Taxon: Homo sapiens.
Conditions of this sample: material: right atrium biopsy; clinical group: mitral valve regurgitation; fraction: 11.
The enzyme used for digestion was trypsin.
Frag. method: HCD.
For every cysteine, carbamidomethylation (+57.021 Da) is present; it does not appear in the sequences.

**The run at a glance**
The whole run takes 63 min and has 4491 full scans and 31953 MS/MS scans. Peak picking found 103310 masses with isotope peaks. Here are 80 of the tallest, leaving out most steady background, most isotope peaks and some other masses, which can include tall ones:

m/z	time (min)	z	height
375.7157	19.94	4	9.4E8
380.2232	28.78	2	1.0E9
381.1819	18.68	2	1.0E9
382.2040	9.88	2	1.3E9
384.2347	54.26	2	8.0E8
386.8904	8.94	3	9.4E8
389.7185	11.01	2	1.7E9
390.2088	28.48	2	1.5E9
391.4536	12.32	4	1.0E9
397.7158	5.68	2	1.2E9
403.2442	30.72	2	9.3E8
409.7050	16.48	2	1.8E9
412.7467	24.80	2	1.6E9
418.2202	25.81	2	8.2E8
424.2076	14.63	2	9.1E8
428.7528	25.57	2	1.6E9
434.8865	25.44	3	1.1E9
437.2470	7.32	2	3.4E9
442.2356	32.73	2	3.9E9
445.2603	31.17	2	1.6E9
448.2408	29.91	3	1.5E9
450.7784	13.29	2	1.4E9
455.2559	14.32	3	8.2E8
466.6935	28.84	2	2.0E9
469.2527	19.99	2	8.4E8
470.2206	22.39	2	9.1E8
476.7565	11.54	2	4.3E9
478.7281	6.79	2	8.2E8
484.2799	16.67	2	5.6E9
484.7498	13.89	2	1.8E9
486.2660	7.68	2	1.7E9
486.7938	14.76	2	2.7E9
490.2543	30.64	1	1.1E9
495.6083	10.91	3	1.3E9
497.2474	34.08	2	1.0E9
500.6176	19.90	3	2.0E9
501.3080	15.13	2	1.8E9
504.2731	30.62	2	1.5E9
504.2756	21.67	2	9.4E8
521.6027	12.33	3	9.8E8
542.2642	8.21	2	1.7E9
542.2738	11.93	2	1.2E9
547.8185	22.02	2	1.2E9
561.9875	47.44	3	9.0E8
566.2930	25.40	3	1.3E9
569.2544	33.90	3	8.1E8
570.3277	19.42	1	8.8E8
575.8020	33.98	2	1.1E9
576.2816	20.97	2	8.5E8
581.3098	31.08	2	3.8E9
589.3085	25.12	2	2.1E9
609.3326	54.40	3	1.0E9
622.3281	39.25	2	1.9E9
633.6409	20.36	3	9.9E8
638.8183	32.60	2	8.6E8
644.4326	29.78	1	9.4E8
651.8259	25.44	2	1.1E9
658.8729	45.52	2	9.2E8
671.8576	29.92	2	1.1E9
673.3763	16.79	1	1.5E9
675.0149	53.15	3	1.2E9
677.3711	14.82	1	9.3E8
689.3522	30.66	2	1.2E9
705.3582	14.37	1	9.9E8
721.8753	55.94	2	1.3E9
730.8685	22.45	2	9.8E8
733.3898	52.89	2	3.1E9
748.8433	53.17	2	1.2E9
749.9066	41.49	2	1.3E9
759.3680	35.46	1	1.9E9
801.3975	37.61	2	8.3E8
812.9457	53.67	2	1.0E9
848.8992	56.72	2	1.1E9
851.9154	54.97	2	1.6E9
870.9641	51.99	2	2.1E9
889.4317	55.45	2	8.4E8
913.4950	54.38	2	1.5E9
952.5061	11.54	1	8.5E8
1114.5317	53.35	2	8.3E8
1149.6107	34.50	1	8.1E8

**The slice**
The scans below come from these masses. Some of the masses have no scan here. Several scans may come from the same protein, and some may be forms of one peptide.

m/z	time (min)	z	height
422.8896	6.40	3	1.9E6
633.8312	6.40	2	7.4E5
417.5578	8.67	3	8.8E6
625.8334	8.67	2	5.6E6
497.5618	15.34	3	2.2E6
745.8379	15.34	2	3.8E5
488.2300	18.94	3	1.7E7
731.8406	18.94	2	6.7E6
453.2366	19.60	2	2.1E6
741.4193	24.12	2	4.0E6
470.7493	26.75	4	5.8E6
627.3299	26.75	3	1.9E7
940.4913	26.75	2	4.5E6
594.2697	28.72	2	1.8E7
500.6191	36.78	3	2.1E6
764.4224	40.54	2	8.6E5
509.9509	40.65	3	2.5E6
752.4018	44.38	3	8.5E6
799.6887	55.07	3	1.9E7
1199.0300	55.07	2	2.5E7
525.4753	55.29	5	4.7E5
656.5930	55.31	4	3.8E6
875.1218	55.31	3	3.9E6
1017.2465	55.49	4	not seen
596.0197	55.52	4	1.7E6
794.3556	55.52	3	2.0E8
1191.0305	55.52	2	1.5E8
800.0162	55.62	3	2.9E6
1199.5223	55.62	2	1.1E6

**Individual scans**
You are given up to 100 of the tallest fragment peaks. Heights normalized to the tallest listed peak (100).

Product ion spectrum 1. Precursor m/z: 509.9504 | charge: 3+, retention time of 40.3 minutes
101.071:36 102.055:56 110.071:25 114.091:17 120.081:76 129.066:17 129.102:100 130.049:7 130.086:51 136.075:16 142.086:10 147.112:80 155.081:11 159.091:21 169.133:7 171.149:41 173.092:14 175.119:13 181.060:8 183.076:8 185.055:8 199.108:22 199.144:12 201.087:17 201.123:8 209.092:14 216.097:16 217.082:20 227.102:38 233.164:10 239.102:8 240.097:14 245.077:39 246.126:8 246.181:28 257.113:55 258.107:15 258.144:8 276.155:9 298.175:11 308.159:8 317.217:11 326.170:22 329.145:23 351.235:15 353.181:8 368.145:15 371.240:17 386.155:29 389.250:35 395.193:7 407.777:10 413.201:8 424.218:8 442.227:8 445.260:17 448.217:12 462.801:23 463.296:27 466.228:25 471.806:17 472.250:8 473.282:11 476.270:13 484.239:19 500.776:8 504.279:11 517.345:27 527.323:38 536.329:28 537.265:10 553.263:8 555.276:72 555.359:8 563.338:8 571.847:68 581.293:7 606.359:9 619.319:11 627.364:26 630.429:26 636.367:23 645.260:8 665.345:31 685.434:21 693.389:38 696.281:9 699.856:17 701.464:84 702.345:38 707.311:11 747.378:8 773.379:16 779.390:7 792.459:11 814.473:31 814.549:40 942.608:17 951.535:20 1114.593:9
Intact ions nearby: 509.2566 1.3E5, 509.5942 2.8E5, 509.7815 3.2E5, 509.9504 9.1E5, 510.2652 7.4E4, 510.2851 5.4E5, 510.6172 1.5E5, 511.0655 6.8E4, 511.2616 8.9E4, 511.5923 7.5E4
Identified fragments:
147.112,y1+
389.250,y4+
517.345,y5+
630.429,y6+
701.464,y7+
351.235,y7++
814.549,y8+
407.777,y8++
942.608,y9+
471.806,y9++
536.329,y10++
571.847,y11++
636.367,y12++
142.086,b1+
257.113,b2+
386.155,b3+
129.102,y1-H2O+
130.086,y1-NH3+
371.240,y4-H2O+
463.296,y9-NH3++
527.323,y10-H2O++
563.338,y11-NH3++
627.364,y12-H2O++
239.102,b2-H2O+
368.145,b3-H2O+
696.281,b6-H2O+
114.091,a1+
504.279,precursor-NH3+++
329.145,internal AEQ
442.227,internal AEQL
101.071,Imm-Q
102.055,Imm-E
Likeliest peptide: (+27.99)-LDEAEQLALKGGKK
Match confidence: very low
Close rivals: (+27.99)-LDEAEQIALKGGKK - very low
Mass alone cannot separate the I and L versions.
Source protein: Myosin-6 (MYH6, P13533) (or a close relative), if the peptide is right

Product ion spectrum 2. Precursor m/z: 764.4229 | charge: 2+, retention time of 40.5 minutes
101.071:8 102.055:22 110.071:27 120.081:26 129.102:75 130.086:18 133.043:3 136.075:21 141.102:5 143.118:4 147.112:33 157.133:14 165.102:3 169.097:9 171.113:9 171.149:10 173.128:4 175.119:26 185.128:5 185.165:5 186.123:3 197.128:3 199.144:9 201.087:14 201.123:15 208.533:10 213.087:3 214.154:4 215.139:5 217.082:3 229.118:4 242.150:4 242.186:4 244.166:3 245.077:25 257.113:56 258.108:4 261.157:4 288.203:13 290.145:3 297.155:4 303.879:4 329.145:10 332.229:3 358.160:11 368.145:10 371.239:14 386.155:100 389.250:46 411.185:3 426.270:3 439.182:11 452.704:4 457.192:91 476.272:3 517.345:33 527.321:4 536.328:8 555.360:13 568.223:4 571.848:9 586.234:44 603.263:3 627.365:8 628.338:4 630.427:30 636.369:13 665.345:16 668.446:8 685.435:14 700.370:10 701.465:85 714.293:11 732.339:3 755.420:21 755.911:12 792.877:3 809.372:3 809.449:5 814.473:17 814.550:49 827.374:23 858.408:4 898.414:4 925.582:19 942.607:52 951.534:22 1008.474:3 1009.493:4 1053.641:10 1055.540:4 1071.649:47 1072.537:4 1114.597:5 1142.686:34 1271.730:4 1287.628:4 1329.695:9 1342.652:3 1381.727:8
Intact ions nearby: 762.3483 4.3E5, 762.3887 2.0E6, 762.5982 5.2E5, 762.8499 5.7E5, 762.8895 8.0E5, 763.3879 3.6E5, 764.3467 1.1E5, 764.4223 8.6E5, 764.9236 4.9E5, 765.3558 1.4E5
Identified fragments:
147.112,y1+
332.229,y3+
389.250,y4+
517.345,y5+
630.427,y6+
701.465,y7+
814.550,y8+
942.607,y9+
1071.649,y10+
536.328,y10++
1142.686,y11+
571.848,y11++
1271.730,y12+
636.369,y12++
257.113,b2+
386.155,b3+
457.192,b4+
586.234,b5+
714.293,b6+
827.374,b7+
898.414,b8+
1381.727,b13+
129.102,y1-H2O+
130.086,y1-NH3+
371.239,y4-H2O+
925.582,y9-NH3+
1053.641,y10-H2O+
527.321,y10-H2O++
627.365,y12-H2O++
368.145,b3-H2O+
439.182,b4-H2O+
568.223,b5-H2O+
809.372,b7-H2O+
229.118,a2+
358.160,a3+
755.420,precursor-H2O++
755.911,precursor-NH3++
157.133,internal LA-CO
185.128,internal LA
186.123,internal KG
201.087,internal EA
214.154,internal QL-CO
217.082,internal DE-CO
242.150,internal QL
242.186,internal LK
245.077,internal DE
258.108,internal EQ
329.145,internal AEQ
426.270,internal QLAL
101.071,Imm-Q
102.055,Imm-E
Likeliest peptide: (+27.99)-LDEAEQLALKGGKK
Match confidence: low
Close rivals: (+27.99)-LDEAEQIALKGGKK - low
Mass alone cannot separate the I and L versions.
Source protein: Myosin-6 (MYH6, P13533) (or a close relative)

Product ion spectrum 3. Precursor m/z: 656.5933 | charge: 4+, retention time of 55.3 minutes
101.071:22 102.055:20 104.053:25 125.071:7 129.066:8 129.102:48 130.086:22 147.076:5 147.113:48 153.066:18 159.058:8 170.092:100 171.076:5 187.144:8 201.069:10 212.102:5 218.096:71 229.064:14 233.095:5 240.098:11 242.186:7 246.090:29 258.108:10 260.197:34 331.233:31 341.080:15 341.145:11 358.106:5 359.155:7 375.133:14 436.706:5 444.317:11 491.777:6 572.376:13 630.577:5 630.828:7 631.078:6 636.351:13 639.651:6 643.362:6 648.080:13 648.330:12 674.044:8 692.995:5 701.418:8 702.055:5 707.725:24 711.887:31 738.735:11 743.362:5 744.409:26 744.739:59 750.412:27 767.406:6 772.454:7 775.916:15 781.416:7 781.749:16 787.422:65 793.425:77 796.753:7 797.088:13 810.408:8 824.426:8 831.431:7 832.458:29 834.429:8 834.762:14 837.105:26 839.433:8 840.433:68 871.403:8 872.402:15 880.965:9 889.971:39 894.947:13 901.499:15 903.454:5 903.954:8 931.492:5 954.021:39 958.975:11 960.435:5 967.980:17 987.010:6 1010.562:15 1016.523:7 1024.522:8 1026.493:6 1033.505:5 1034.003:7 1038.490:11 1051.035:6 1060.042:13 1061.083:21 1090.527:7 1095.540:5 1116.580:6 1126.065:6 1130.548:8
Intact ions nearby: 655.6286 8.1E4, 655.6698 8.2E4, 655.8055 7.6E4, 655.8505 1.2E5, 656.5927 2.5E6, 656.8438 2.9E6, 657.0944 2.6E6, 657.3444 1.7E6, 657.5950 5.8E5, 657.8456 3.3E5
Identified fragments:
147.113,y1+
260.197,y2+
331.233,y3+
444.317,y4+
572.376,y5+
701.418,y6+
772.454,y7+
901.499,y8+
1016.523,y9+
643.362,y11++
711.887,y12++
775.916,y13++
832.458,y14++
889.971,y15++
954.021,y16++
636.351,y16+++
1010.562,y17++
674.044,y17+++
1061.083,y18++
707.725,y18+++
750.412,y19+++
793.425,y20+++
837.105,y21+++
246.090,b2+
375.133,b3+
960.435,b8+
1026.493,b17++
1090.527,b18++
129.102,y1-H2O+
130.086,y1-NH3+
242.186,y2-H2O+
767.406,y13-NH3++
880.965,y15-H2O++
229.064,b2-NH3+
358.106,b3-NH3+
218.096,a2+
240.098,internal EQ-H2O
258.108,internal EQ
341.145,internal EQT-H2O
359.155,internal EQT
101.071,Imm-Q
102.055,Imm-E
104.053,Imm-M
Likeliest peptide: NMEQTIKDLQHRLDEAEQIALK
Match confidence: very high
Source protein: Myosin-6 (MYH6, P13533) (or a close relative)

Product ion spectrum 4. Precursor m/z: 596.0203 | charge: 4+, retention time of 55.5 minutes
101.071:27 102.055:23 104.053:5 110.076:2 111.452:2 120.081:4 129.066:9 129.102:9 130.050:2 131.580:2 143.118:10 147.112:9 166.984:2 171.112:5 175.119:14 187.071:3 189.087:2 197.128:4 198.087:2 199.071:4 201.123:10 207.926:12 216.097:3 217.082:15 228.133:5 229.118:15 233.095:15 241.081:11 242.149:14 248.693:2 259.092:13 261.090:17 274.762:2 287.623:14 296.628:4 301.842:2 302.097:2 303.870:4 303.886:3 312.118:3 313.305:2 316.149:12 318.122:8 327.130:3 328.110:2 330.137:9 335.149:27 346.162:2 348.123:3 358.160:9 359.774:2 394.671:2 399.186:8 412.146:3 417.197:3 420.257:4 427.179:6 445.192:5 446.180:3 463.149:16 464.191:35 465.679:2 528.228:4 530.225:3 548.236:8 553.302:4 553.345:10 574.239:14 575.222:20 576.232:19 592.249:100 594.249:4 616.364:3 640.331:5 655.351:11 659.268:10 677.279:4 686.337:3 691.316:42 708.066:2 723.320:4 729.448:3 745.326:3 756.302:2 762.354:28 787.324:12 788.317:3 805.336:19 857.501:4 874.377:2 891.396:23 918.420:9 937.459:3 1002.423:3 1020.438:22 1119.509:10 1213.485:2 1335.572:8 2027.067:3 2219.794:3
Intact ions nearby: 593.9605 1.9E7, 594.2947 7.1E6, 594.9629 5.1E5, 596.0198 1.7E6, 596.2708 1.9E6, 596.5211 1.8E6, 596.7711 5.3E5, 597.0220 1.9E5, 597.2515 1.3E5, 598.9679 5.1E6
Identified fragments:
175.119,y1+
335.149,y2+
464.191,y3+
592.249,y4+
296.628,y4++
691.316,y5+
346.162,y5++
762.354,y6+
891.396,y7+
1020.438,y8+
1119.509,y9+
1335.572,y11+
261.090,b2+
348.123,b3+
463.149,b4+
576.232,b5+
677.279,b6+
805.336,b7+
918.420,b8+
318.122,y2-NH3+
446.180,y3-H2O+
574.239,y4-H2O+
575.222,y4-NH3+
287.623,y4-H2O++
745.326,y6-NH3+
874.377,y7-NH3+
1002.423,y8-H2O+
723.320,y12-H2O++
659.268,b6-H2O+
787.324,b7-H2O+
788.317,b7-NH3+
233.095,a2+
548.236,a5+
143.118,internal AV-CO
171.112,internal AV
189.087,internal ES-CO
198.087,internal QS-H2O
199.071,internal ES-H2O
201.123,internal DL-CO
216.097,internal QS
217.082,internal ES
228.133,internal VQ
229.118,internal DL
241.081,internal EE-H2O
242.149,internal QL
259.092,internal EE
316.149,internal SDL
358.160,internal EVE
417.197,internal SDLT
445.192,internal ESDL
101.071,Imm-Q
102.055,Imm-E
104.053,Imm-M
Likeliest peptide: MESDLTQLQSEVEEAVQECR
Match confidence: very high
Source protein: Myosin-6 (MYH6, P13533)

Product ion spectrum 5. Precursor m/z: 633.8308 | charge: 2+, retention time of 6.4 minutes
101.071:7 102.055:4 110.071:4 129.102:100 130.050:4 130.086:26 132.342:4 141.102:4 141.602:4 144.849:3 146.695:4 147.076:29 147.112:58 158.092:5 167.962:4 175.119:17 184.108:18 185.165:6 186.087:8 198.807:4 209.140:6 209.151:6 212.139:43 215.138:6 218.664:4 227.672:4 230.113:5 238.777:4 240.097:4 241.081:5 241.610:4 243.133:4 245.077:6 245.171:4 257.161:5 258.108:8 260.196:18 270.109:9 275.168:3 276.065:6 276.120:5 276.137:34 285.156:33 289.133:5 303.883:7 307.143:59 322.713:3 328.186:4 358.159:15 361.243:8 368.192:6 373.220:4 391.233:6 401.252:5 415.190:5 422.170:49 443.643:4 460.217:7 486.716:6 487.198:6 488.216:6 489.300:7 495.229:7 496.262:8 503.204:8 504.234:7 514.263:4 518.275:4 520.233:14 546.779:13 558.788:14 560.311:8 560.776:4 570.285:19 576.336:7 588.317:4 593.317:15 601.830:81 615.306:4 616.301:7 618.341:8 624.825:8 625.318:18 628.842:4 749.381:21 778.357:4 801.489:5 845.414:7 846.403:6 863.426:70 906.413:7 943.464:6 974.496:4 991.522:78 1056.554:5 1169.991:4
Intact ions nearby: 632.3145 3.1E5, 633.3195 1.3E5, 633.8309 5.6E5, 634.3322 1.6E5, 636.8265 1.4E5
Identified fragments:
147.112,y1+
260.196,y2+
361.243,y3+
489.300,y4+
618.341,y5+
749.381,y6+
863.426,y7+
991.522,y8+
496.262,y8++
560.311,y9++
276.137,b2+
518.275,b4+
778.357,b6+
906.413,b7+
504.234,b8++
560.776,b9++
129.102,y1-H2O+
130.086,y1-NH3+
845.414,y7-H2O+
846.403,y7-NH3+
974.496,y8-NH3+
212.139,b2-CH4SO+
943.464,b8-CH4SO+
495.229,b8-H2O++
601.830,precursor-CH4SO++
624.825,precursor-H2O++
625.318,precursor-NH3++
101.071,Imm-Q
102.055,Imm-E
Likeliest peptide: M(+15.99)KKNMEQTIK
Match confidence: very high
Source protein: Myosin-6 (MYH6, P13533) (or a close relative)

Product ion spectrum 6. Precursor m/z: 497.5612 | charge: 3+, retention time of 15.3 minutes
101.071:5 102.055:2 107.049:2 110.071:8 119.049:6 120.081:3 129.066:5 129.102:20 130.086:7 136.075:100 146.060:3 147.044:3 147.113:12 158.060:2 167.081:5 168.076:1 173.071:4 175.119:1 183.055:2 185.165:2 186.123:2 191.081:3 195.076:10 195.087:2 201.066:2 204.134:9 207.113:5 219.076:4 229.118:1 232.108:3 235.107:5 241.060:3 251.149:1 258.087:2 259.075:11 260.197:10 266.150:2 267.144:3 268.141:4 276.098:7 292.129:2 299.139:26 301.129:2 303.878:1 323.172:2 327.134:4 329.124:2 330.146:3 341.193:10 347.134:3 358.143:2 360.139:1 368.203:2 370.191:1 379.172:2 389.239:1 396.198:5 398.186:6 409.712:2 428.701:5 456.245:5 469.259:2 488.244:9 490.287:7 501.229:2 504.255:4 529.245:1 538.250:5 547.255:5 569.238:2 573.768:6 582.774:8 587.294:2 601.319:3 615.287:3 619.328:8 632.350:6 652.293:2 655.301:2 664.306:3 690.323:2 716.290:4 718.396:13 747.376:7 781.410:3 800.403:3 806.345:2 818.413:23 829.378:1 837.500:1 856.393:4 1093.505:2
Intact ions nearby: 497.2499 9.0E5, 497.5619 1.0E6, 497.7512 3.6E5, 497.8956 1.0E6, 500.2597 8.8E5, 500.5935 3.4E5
Identified fragments:
147.113,y1+
204.134,y2+
341.193,y3+
504.255,y4+
632.350,y5+
747.376,y6+
818.413,y7+
409.712,y7++
1093.505,y9+
547.255,y9++
582.774,y10++
664.306,y11++
327.134,b2+
129.102,y1-H2O+
130.086,y1-NH3+
186.123,y2-H2O+
800.403,y7-H2O+
538.250,y9-H2O++
573.768,y10-H2O++
655.301,y11-H2O++
299.139,a2+
101.071,internal AG-CO
129.066,internal AG
195.087,internal HG
207.113,internal YA-CO
235.107,internal YA
276.098,internal GW(+31.99)
292.129,internal YAG
301.129,internal YH
347.134,internal AGW(+31.99)
110.071,Imm-H
136.075,Imm-Y
Likeliest peptide: YYAGW(+31.99)ADKYHGK
Match confidence: high
Source protein: Aldehyde dehydrogenase, mitochondrial (ALDH2, P05091)

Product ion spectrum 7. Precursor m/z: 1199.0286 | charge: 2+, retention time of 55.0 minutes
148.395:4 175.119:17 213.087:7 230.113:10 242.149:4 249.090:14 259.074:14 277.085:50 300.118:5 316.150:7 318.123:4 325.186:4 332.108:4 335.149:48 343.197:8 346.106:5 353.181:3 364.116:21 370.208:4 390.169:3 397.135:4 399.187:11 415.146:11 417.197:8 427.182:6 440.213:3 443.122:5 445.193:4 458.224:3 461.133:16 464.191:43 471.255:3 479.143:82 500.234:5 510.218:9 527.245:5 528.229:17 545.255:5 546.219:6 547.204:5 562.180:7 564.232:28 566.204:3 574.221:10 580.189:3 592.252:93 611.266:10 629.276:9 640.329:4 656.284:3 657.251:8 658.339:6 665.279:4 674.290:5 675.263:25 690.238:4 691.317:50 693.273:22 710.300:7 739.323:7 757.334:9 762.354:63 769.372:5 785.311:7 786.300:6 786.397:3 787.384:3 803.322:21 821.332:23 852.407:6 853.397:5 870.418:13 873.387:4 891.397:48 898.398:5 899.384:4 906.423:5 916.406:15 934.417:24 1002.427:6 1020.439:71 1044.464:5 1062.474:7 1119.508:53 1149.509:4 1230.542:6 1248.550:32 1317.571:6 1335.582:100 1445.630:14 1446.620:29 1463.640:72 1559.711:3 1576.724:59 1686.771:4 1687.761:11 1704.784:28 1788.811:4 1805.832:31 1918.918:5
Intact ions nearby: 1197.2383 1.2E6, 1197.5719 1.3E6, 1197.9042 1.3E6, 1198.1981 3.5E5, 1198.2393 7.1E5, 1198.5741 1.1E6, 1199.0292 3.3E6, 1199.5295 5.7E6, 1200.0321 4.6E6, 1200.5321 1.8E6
Against scan 4, the neutral mass is about 15.99 Da heavier. The peaks in common include scan 4's y3+, y4+, y5+, y6+, y7+, y8+, y9+ and y11+. Moved by the same mass: that scan's b2+ to 277.085, b3+ to 364.116, b4+ to 479.143, b6+ to 693.273, b7+ to 821.332.
Identified fragments:
175.119,y1+
335.149,y2+
464.191,y3+
592.252,y4+
691.317,y5+
762.354,y6+
891.397,y7+
1020.439,y8+
1119.508,y9+
1248.550,y10+
1335.582,y11+
1463.640,y12+
1576.724,y13+
1704.784,y14+
1918.918,y16+
277.085,b2+
364.116,b3+
479.143,b4+
693.273,b6+
821.332,b7+
934.417,b8+
1062.474,b9+
1149.509,b10+
318.123,y2-NH3+
674.290,y5-NH3+
873.387,y7-H2O+
1002.427,y8-H2O+
1230.542,y10-H2O+
1317.571,y11-H2O+
1445.630,y12-H2O+
1446.620,y12-NH3+
1559.711,y13-NH3+
1686.771,y14-H2O+
1687.761,y14-NH3+
213.087,b2-CH4SO+
259.074,b2-H2O+
300.118,b3-CH4SO+
346.106,b3-H2O+
415.146,b4-CH4SO+
461.133,b4-H2O+
528.229,b5-CH4SO+
574.221,b5-H2O+
629.276,b6-CH4SO+
675.263,b6-H2O+
757.334,b7-CH4SO+
803.322,b7-H2O+
870.418,b8-CH4SO+
916.406,b8-H2O+
1044.464,b9-H2O+
249.090,a2+
665.279,a6+
906.423,a8+
230.113,internal TQ
242.149,internal QL
316.150,internal SDL
325.186,internal LTQ-H2O
332.108,internal ESD
343.197,internal LTQ
370.208,internal QLQ
417.197,internal SDLT
445.193,internal ESDL
458.224,internal DLTQ
471.255,internal TQLQ
Likeliest peptide: M(+15.99)ESDLTQLQSEVEEAVQECR
Match confidence: very high
Source protein: Myosin-6 (MYH6, P13533)

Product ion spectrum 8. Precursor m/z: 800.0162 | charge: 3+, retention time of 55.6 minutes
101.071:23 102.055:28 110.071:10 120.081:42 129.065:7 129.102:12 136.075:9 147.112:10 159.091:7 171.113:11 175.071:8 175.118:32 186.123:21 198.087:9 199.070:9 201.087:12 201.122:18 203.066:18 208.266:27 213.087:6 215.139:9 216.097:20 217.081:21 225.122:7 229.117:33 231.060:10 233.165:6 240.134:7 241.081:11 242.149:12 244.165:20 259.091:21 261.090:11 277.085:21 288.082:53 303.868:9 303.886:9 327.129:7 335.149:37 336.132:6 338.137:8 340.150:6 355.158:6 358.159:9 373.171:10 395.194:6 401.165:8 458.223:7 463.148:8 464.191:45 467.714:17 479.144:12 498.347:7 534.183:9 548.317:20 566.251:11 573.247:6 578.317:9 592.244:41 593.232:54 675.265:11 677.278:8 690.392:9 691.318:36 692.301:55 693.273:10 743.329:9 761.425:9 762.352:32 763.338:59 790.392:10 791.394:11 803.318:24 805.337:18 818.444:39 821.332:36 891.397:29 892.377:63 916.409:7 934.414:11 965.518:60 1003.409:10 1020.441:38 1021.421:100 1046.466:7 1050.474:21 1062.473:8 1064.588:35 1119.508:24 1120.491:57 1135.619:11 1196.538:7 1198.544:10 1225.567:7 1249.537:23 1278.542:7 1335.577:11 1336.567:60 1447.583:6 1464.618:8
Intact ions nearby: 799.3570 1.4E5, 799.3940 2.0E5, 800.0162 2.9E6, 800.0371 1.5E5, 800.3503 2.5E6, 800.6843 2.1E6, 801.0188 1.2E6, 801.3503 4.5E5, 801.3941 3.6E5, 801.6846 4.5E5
Against scan 7, the neutral mass is about 0.98 Da heavier. Recurring here: scan 7's b4+, b6+, b7+, b8+, b9+, y1+, y2+ and y3+. Shifted by that mass: that scan's y4+ to 593.232, y5+ to 692.301, y6+ to 763.338, y7+ to 892.377, y8+ to 1021.421.
Identified fragments:
175.118,y1+
335.149,y2+
464.191,y3+
593.232,y4+
692.301,y5+
763.338,y6+
892.377,y7+
1021.421,y8+
1120.491,y9+
1249.537,y10+
1336.567,y11+
1464.618,y12+
277.085,b2+
479.144,b4+
693.273,b6+
821.332,b7+
934.414,b8+
1062.473,b9+
1278.542,b11+
338.137,y5-NH3++
373.171,y6-H2O++
1003.409,y8-H2O+
1447.583,y12-NH3+
213.087,b2-CH4SO+
675.265,b6-H2O+
803.318,b7-H2O+
916.409,b8-H2O+
340.150,internal EVE-H2O
358.159,internal EVE
458.223,internal DLTQ
101.071,Imm-Q
102.055,Imm-E
Likeliest peptide: M(+15.99)ESDLTQLQSEVEEAVQ(+0.98)ECR
Match confidence: high
Source protein: Myosin-6 (MYH6, P13533)

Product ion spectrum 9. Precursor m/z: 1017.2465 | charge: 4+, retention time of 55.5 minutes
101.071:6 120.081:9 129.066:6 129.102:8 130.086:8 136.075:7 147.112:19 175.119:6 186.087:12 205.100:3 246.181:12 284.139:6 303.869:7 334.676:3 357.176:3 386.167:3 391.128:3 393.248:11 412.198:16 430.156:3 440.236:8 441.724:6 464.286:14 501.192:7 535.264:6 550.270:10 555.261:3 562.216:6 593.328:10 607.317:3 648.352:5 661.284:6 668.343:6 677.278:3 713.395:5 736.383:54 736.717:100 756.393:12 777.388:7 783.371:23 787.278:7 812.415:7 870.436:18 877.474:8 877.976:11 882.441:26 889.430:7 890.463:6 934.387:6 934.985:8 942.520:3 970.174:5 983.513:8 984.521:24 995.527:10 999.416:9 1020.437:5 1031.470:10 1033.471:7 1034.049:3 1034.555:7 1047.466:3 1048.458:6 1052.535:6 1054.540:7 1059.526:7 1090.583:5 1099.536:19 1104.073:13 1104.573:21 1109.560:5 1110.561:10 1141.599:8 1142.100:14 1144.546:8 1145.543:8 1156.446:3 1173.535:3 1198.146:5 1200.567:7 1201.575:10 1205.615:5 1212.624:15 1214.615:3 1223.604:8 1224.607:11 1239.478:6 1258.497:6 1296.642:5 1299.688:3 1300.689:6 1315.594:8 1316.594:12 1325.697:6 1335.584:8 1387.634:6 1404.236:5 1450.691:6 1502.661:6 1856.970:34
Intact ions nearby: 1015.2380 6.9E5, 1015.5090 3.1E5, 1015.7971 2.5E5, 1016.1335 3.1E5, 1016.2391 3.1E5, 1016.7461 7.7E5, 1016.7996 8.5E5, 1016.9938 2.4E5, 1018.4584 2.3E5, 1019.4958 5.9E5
Identified fragments:
147.112,y1+
713.395,y6+
1299.688,y11+
877.474,y17++
934.985,y18++
984.521,y19++
1034.049,y20++
1141.599,y22++
1198.146,y23++
391.128,b3+
1156.446,b10+
129.102,y1-H2O+
130.086,y1-NH3+
1239.478,b11-H2O+
101.071,Imm-Q
136.075,Imm-Y
877.976,y17++ isotope
1034.555,y20++ isotope
1142.100,y22++ isotope
1300.689,y11+ isotope
Likeliest peptide: M(+15.99)NEDTGTDYITPWQLSQVVDGGGIGIIEESKHTNLTK as its M+3 isotope
Match confidence: high
Source protein: Prostaglandin reductase 2 (PTGR2, Q8N8N7)
Apparently also in the isolation window: HVLATLGERLTEDEVEKLMAGQEDSNGCINYEAFVK [z=4] - y2+ 246.181, y3+ 393.248, y4+ 464.286, y5+ 593.328, y6+ 756.393, y7+ 870.436, y8+ 983.513, y10+ 1200.567

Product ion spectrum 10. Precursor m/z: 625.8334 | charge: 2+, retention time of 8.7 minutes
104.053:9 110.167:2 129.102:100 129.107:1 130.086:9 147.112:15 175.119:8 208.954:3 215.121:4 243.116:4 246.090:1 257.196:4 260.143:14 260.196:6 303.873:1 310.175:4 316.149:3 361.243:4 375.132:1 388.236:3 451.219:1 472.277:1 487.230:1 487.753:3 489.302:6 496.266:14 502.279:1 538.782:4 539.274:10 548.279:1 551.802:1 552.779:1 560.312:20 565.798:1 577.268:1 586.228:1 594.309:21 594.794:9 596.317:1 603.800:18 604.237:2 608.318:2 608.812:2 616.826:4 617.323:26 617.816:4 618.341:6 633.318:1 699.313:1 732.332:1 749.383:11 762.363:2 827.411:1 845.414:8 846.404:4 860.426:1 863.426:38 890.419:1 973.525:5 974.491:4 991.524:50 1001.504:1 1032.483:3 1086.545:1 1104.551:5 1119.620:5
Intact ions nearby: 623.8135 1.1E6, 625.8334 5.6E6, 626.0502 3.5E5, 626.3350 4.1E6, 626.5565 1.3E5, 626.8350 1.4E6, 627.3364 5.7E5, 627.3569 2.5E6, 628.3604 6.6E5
Compared with scan 5, this peptide measures about 15.99 Da lighter. Shared peaks include that scan's y3+, y4+, y5+, y6+, y7+, y8+, y8++ and y9++. Moved by the same mass, divided by the ion's charge: scan 5's b2+ to 260.143, b4+ to 502.279, b6+ to 762.363, b7+ to 890.419, b9++ to 552.779.
Identified fragments:
147.112,y1+
260.196,y2+
361.243,y3+
489.302,y4+
618.341,y5+
749.383,y6+
863.426,y7+
991.524,y8+
496.266,y8++
1119.620,y9+
560.312,y9++
260.143,b2+
388.236,b3+
502.279,b4+
633.318,b5+
762.363,b6+
890.419,b7+
1104.551,b9+
552.779,b9++
129.102,y1-H2O+
130.086,y1-NH3+
472.277,y4-NH3+
845.414,y7-H2O+
846.404,y7-NH3+
974.491,y8-NH3+
487.753,y8-NH3++
551.802,y9-NH3++
243.116,b2-NH3+
487.230,b8-H2O++
1086.545,b9-H2O+
616.826,precursor-H2O++
617.323,precursor-NH3++
246.090,internal NM
257.196,internal KK
375.132,internal NME
104.053,Imm-M
Likeliest peptide: MKKNMEQTIK
Match confidence: very high
Source protein: Myosin-6 (MYH6, P13533) (or a close relative)

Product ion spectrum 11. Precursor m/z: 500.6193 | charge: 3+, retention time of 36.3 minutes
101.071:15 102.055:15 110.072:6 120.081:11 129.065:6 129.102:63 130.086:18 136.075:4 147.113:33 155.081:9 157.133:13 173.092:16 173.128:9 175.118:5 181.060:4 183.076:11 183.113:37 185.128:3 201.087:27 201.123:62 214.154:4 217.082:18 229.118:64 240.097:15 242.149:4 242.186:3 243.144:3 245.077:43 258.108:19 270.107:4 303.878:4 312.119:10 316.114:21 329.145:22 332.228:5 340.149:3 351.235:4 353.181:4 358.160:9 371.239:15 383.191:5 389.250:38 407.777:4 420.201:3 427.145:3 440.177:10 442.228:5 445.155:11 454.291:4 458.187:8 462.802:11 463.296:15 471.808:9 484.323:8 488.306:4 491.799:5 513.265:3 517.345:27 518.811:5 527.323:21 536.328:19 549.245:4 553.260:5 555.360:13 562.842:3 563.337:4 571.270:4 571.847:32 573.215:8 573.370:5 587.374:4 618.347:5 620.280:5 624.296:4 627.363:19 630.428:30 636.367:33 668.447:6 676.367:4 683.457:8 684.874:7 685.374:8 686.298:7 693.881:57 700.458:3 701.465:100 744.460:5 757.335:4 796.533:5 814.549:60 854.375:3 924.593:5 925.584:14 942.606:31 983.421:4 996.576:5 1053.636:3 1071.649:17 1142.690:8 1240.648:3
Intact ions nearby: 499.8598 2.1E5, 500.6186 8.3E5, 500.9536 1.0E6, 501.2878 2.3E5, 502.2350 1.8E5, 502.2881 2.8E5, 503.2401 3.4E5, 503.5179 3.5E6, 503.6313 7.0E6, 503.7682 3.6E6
Identified fragments:
147.113,y1+
332.228,y3+
389.250,y4+
517.345,y5+
630.428,y6+
701.465,y7+
351.235,y7++
814.549,y8+
407.777,y8++
942.606,y9+
471.808,y9++
1071.649,y10+
536.328,y10++
1142.690,y11+
571.847,y11++
636.367,y12++
693.881,y13++
229.118,b2+
358.160,b3+
686.298,b6+
129.102,y1-H2O+
130.086,y1-NH3+
371.239,y4-H2O+
925.584,y9-NH3+
463.296,y9-NH3++
1053.636,y10-H2O+
527.323,y10-H2O++
562.842,y11-H2O++
563.337,y11-NH3++
627.363,y12-H2O++
684.874,y13-H2O++
685.374,y13-NH3++
340.149,b3-H2O+
201.123,a2+
157.133,internal LA-CO
173.092,internal EA-CO
183.076,internal EA-H2O
185.128,internal LA
201.087,internal EA
214.154,internal QL-CO
217.082,internal DE-CO
240.097,internal EQ-H2O
242.149,internal QL
242.186,internal LK
243.144,internal KGG
245.077,internal DE
258.108,internal EQ
316.114,internal DEA
329.145,internal AEQ
442.228,internal AEQL
445.155,internal DEAE
458.187,internal EAEQ
101.071,Imm-Q
102.055,Imm-E
Likeliest peptide: LDEAEQLALKGGKK
Match confidence: low
Close rivals: LDEAEQIALKGGKK - low
Mass alone cannot separate the I and L versions.
Source protein: Myosin-6 (MYH6, P13533) (or a close relative)

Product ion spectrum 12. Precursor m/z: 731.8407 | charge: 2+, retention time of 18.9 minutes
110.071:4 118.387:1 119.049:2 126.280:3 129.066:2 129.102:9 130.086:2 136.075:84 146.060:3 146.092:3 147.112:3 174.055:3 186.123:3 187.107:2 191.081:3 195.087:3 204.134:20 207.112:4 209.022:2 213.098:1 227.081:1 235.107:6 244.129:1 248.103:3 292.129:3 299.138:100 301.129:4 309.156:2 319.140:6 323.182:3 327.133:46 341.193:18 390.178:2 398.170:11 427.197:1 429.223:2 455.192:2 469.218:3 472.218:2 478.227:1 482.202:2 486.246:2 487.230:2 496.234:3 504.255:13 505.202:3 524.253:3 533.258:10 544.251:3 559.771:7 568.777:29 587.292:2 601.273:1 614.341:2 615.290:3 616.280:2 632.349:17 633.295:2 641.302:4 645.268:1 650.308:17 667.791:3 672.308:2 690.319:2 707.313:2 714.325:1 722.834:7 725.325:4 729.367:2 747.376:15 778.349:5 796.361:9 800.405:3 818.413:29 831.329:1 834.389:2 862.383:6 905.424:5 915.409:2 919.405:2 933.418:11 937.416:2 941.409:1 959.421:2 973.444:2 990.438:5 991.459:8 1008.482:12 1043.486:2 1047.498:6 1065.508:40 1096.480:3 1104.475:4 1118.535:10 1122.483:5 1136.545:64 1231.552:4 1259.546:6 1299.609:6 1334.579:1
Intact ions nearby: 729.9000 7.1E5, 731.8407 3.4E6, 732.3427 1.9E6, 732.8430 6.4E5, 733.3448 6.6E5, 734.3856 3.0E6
Compared with scan 6, this peptide measures about 27.99 Da lighter. The peaks in common include that scan's b2+, y1+, y2+, y3+, y4+, y5+, y6+ and y7+. Moved by the same mass, divided by the ion's charge: scan 6's y9+ to 1065.508, y9++ to 533.258, y10++ to 568.777, y11++ to 650.308.
Identified fragments:
147.112,y1+
204.134,y2+
341.193,y3+
504.255,y4+
632.349,y5+
747.376,y6+
818.413,y7+
1008.482,y8+
1065.508,y9+
533.258,y9++
1136.545,y10+
568.777,y10++
1299.609,y11+
650.308,y11++
327.133,b2+
398.170,b3+
455.192,b4+
645.268,b5+
831.329,b7+
959.421,b8+
1122.483,b9+
1259.546,b10+
129.102,y1-H2O+
130.086,y1-NH3+
186.123,y2-H2O+
187.107,y2-NH3+
323.182,y3-H2O+
486.246,y4-H2O+
487.230,y4-NH3+
729.367,y6-H2O+
800.405,y7-H2O+
991.459,y8-NH3+
496.234,y8-NH3++
1047.498,y9-H2O+
524.253,y9-H2O++
1118.535,y10-H2O+
559.771,y10-H2O++
641.302,y11-H2O++
941.409,b8-H2O+
1104.475,b9-H2O+
299.138,a2+
427.197,a4+
1231.552,a10+
722.834,precursor-H2O++
129.066,internal AG
195.087,internal HG
207.112,internal YA-CO
235.107,internal YA
244.129,internal DK
248.103,internal GW(+3.99)
292.129,internal YAG
301.129,internal YH
319.140,internal AGW(+3.99)
390.178,internal AGW(+3.99)A
429.223,internal KYH
478.227,internal ADKY
482.202,internal YAGW(+3.99)
544.251,internal DKYH
110.071,Imm-H
136.075,Imm-Y
Likeliest peptide: YYAGW(+3.99)ADKYHGK
Match confidence: high
Source protein: Aldehyde dehydrogenase, mitochondrial (ALDH2, P05091)

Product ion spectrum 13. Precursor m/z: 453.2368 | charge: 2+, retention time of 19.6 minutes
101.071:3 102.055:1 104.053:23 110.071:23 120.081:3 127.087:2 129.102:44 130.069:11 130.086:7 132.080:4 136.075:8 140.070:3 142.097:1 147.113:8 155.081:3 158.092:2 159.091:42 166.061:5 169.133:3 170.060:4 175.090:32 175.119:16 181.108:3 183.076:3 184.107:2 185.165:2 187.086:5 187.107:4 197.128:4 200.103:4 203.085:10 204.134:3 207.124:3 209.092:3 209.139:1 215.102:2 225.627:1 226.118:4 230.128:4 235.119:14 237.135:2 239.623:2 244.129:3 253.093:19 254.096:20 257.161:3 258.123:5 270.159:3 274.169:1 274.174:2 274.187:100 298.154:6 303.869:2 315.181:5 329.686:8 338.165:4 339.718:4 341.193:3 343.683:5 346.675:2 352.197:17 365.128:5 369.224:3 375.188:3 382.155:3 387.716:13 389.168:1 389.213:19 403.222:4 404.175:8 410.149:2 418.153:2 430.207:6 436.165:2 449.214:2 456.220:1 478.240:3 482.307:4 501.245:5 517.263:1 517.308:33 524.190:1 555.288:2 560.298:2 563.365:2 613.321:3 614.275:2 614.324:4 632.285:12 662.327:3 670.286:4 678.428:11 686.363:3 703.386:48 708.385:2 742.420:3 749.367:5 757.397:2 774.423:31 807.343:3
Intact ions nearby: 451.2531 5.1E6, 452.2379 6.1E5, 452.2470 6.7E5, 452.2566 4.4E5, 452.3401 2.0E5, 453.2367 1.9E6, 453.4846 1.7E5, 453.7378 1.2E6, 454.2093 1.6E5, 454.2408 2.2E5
Identified fragments:
175.119,y1+
274.187,y2+
389.213,y3+
517.308,y4+
703.386,y5+
352.197,y5++
774.423,y6+
387.716,y6++
203.085,b2+
389.168,b3+
517.263,b4+
632.285,b5+
158.092,y1-NH3+
257.161,y2-NH3+
686.363,y5-NH3+
343.683,y5-NH3++
757.397,y6-NH3+
614.275,b5-H2O+
175.090,a2+
187.107,internal DV-CO
215.102,internal DV
230.128,internal AW-CO
244.129,internal KD
258.123,internal AW
315.181,internal WK
430.207,internal WKD
501.245,internal AWKD
104.053,Imm-M
159.091,Imm-W
Likeliest peptide: MAWKDVR
Match confidence: very high
Source protein: Histidine--tRNA ligase, mitochondrial (HARS2, P49590)

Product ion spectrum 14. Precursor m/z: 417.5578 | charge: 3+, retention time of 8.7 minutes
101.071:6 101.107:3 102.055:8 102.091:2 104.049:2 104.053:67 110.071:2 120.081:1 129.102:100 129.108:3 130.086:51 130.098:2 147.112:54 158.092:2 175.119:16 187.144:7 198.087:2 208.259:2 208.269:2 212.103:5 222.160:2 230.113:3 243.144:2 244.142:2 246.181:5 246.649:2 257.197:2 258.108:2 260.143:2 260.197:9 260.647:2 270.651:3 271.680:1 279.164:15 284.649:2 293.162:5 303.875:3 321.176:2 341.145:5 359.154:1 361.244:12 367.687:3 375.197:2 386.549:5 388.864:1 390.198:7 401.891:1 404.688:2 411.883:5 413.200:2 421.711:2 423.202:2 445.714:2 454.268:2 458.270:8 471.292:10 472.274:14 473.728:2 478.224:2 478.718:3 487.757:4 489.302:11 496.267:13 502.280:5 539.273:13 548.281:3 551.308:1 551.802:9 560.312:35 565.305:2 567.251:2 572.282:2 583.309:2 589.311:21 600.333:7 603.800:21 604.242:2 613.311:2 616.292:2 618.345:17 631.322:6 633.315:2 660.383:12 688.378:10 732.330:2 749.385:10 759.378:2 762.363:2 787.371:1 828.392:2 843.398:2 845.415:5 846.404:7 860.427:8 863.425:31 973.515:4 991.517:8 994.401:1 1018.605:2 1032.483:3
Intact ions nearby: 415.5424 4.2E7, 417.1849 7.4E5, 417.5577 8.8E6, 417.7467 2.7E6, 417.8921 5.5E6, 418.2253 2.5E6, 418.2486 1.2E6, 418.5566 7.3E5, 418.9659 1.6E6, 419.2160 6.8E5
The same neutral mass as scan 10, in a different charge state and at about the same time. Recurring here: that scan's y3+, y4+, y5+, y6+, y7+, y8+, y8++ and y9++.
Identified fragments:
147.112,y1+
260.197,y2+
361.244,y3+
489.302,y4+
618.345,y5+
749.385,y6+
375.197,y6++
863.425,y7+
991.517,y8+
496.267,y8++
560.312,y9++
260.143,b2+
502.280,b4+
633.315,b5+
762.363,b6+
445.714,b7++
129.102,y1-H2O+
130.086,y1-NH3+
471.292,y4-H2O+
472.274,y4-NH3+
600.333,y5-H2O+
845.415,y7-H2O+
846.404,y7-NH3+
973.515,y8-H2O+
551.308,y9-H2O++
551.802,y9-NH3++
616.292,b5-NH3+
411.883,precursor-NH3+++
212.103,internal QT-H2O
230.113,internal QT
243.144,internal KN
257.197,internal KK
258.108,internal EQ
341.145,internal EQT-H2O
359.154,internal EQT
101.071,Imm-Q
101.107,Imm-K
102.055,Imm-E
104.053,Imm-M
Likeliest peptide: MKKNMEQTIK
Match confidence: very high
Source protein: Myosin-6 (MYH6, P13533) (or a close relative)

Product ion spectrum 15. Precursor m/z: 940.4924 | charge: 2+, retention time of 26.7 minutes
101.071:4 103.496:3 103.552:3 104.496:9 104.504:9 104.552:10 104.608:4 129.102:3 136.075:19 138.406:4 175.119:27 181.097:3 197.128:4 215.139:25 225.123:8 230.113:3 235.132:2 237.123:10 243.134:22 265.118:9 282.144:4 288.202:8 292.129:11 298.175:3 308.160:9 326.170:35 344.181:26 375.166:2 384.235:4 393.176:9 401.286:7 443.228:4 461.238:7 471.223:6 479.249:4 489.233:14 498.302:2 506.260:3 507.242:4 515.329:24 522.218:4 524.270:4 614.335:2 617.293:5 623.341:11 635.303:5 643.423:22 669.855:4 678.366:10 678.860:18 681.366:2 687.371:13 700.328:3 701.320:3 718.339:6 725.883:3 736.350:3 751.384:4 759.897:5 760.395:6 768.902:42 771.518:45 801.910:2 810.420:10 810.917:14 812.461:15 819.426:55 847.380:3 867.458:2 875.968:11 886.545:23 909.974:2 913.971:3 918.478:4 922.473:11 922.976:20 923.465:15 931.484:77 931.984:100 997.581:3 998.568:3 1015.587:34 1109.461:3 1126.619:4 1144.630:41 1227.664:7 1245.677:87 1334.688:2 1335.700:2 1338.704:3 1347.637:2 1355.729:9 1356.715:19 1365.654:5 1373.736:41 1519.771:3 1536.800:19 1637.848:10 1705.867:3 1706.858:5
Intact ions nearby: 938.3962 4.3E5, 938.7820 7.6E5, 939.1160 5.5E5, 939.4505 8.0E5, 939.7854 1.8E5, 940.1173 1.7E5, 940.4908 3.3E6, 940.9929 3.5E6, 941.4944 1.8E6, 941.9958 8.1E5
Identified fragments:
175.119,y1+
288.202,y2+
401.286,y3+
515.329,y4+
643.423,y5+
771.518,y6+
886.545,y7+
1015.587,y8+
1144.630,y9+
1245.677,y10+
623.341,y10++
1373.736,y11+
687.371,y11++
1536.800,y12+
768.902,y12++
1637.848,y13+
819.426,y13++
875.968,y14++
243.134,b2+
344.181,b3+
507.242,b4+
635.303,b5+
736.350,b6+
1109.461,b9+
1365.654,b11+
1705.867,b14+
498.302,y4-NH3+
997.581,y8-H2O+
998.568,y8-NH3+
1126.619,y9-H2O+
1227.664,y10-H2O+
614.335,y10-H2O++
1355.729,y11-H2O+
1356.715,y11-NH3+
678.366,y11-H2O++
678.860,y11-NH3++
1519.771,y12-NH3+
759.897,y12-H2O++
760.395,y12-NH3++
810.420,y13-H2O++
810.917,y13-NH3++
867.458,y14-NH3++
225.123,b2-H2O+
326.170,b3-H2O+
489.233,b4-H2O+
617.293,b5-H2O+
718.339,b6-H2O+
847.380,b7-H2O+
1347.637,b11-H2O+
215.139,a2+
479.249,a4+
931.484,precursor-H2O++
931.984,precursor-NH3++
230.113,internal QT
237.123,internal TY-CO
265.118,internal TY
292.129,internal YQ
375.166,internal TYQ-H2O
393.176,internal TYQ
506.260,internal LTYQ
522.218,internal YQTE
101.071,Imm-Q
136.075,Imm-Y
1706.858,b14+ isotope
Likeliest peptide: ELTYQTEEDKKNLLR
Match confidence: very high
Source protein: Myosin-6 (MYH6, P13533)

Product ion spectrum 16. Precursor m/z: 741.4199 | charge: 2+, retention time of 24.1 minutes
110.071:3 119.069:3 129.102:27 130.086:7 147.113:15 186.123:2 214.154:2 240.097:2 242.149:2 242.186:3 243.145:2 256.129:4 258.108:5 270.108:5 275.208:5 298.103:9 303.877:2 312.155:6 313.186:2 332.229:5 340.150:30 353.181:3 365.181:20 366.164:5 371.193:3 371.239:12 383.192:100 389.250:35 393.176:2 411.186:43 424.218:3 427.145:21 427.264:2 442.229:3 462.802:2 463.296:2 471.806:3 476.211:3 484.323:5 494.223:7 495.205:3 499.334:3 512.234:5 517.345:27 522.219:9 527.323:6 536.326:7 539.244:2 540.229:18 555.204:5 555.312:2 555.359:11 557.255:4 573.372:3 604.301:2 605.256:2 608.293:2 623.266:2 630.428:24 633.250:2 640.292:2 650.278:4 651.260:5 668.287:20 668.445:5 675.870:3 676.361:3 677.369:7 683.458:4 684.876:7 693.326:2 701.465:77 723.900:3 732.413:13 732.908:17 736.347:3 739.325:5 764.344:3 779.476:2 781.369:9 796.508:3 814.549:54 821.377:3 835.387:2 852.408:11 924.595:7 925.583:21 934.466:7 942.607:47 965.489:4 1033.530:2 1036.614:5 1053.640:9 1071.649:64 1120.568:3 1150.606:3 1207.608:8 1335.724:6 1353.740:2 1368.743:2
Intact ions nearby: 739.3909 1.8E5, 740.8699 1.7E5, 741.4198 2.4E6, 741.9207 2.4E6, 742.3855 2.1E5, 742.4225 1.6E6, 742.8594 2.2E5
Identified fragments:
147.113,y1+
275.208,y2+
332.229,y3+
389.250,y4+
517.345,y5+
630.428,y6+
701.465,y7+
814.549,y8+
942.607,y9+
471.806,y9++
1071.649,y10+
536.326,y10++
1368.743,y13+
684.876,y13++
340.150,b3+
411.186,b4+
540.229,b5+
668.287,b6+
781.369,b7+
852.408,b8+
965.489,b9+
1150.606,b11+
1335.724,b13+
129.102,y1-H2O+
130.086,y1-NH3+
371.239,y4-H2O+
925.583,y9-NH3+
463.296,y9-NH3++
1053.640,y10-H2O+
527.323,y10-H2O++
675.870,y13-H2O++
676.361,y13-NH3++
393.176,b4-H2O+
522.219,b5-H2O+
650.278,b6-H2O+
651.260,b6-NH3+
764.344,b7-NH3+
835.387,b8-NH3+
312.155,a3+
383.192,a4+
512.234,a5+
640.292,a6+
732.413,precursor-H2O++
732.908,precursor-NH3++
186.123,internal KG
214.154,internal QL-CO
240.097,internal EQ-H2O
242.149,internal QL
242.186,internal LK
243.145,internal KGG
258.108,internal EQ
298.103,internal D(-18.01)EA
313.186,internal QLA
353.181,internal EQL-H2O
371.193,internal EQL
427.145,internal D(-18.01)EAE
442.229,internal AEQL
Likeliest peptide: LD(-18.01)EAEQLALKGGKK
Match confidence: low
Close rivals: LD(-18.01)EAEQIALKGGKK - low; LDE(-18.01)AEQLALKGGKK - very low
Source protein: Myosin-6 (MYH6, P13533) (or a close relative)

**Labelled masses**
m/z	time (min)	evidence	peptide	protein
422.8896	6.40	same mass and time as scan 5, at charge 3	M(+15.99)KKNMEQTIK	MYH6 (or a close relative)
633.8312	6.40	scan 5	M(+15.99)KKNMEQTIK	MYH6 (or a close relative)
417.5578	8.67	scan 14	MKKNMEQTIK	MYH6 (or a close relative)
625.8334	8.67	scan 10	MKKNMEQTIK	MYH6 (or a close relative)
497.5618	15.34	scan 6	YYAGW(+31.99)ADKYHGK	ALDH2
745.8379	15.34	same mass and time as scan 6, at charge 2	YYAGW(+31.99)ADKYHGK	ALDH2
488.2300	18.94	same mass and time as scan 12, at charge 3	YYAGW(+3.99)ADKYHGK	ALDH2
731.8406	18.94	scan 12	YYAGW(+3.99)ADKYHGK	ALDH2
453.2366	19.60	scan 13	MAWKDVR	HARS2
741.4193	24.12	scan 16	LD(-18.01)EAEQLALKGGKK (site uncertain)	MYH6 (or a close relative)
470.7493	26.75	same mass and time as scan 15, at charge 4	ELTYQTEEDKKNLLR	MYH6
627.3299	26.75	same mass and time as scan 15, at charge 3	ELTYQTEEDKKNLLR	MYH6
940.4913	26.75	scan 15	ELTYQTEEDKKNLLR	MYH6
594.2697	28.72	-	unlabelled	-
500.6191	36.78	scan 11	LDEAEQLALKGGKK (I or L uncertain)	MYH6 (or a close relative)
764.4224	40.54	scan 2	(+27.99)-LDEAEQLALKGGKK (I or L uncertain)	MYH6 (or a close relative)
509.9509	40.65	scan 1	(+27.99)-LDEAEQLALKGGKK (only a guess)	MYH6 (or a close relative), if the peptide is right
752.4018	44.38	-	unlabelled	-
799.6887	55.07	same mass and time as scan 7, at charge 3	M(+15.99)ESDLTQLQSEVEEAVQECR	MYH6
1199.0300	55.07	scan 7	M(+15.99)ESDLTQLQSEVEEAVQECR	MYH6
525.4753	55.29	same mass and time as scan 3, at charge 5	NMEQTIKDLQHRLDEAEQIALK	MYH6 (or a close relative)
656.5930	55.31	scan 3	NMEQTIKDLQHRLDEAEQIALK	MYH6 (or a close relative)
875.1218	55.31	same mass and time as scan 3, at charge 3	NMEQTIKDLQHRLDEAEQIALK	MYH6 (or a close relative)
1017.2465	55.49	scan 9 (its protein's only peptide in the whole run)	M(+15.99)NEDTGTDYITPWQLSQVVDGGGIGIIEESKHTNLTK as its M+3 isotope	PTGR2 (rests on one peptide)
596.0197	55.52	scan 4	MESDLTQLQSEVEEAVQECR	MYH6
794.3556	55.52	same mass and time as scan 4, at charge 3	MESDLTQLQSEVEEAVQECR	MYH6
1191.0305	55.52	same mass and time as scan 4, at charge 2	MESDLTQLQSEVEEAVQECR	MYH6
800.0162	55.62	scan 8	M(+15.99)ESDLTQLQSEVEEAVQ(+0.98)ECR	MYH6
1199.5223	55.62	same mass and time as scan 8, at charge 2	M(+15.99)ESDLTQLQSEVEEAVQ(+0.98)ECR	MYH6

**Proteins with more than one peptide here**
- Scans 2, 3, 4, 5, 7, 8, 10, 11, 14, 15 and 16: 5 peptides of Myosin-6 (MYH6, P13533). These scans cover residues 1732-1751, 1784-1812 and 1851-1865 of its 1939 residues. 3 of the peptides could also come from a close relative. Scan 1 may belong here too.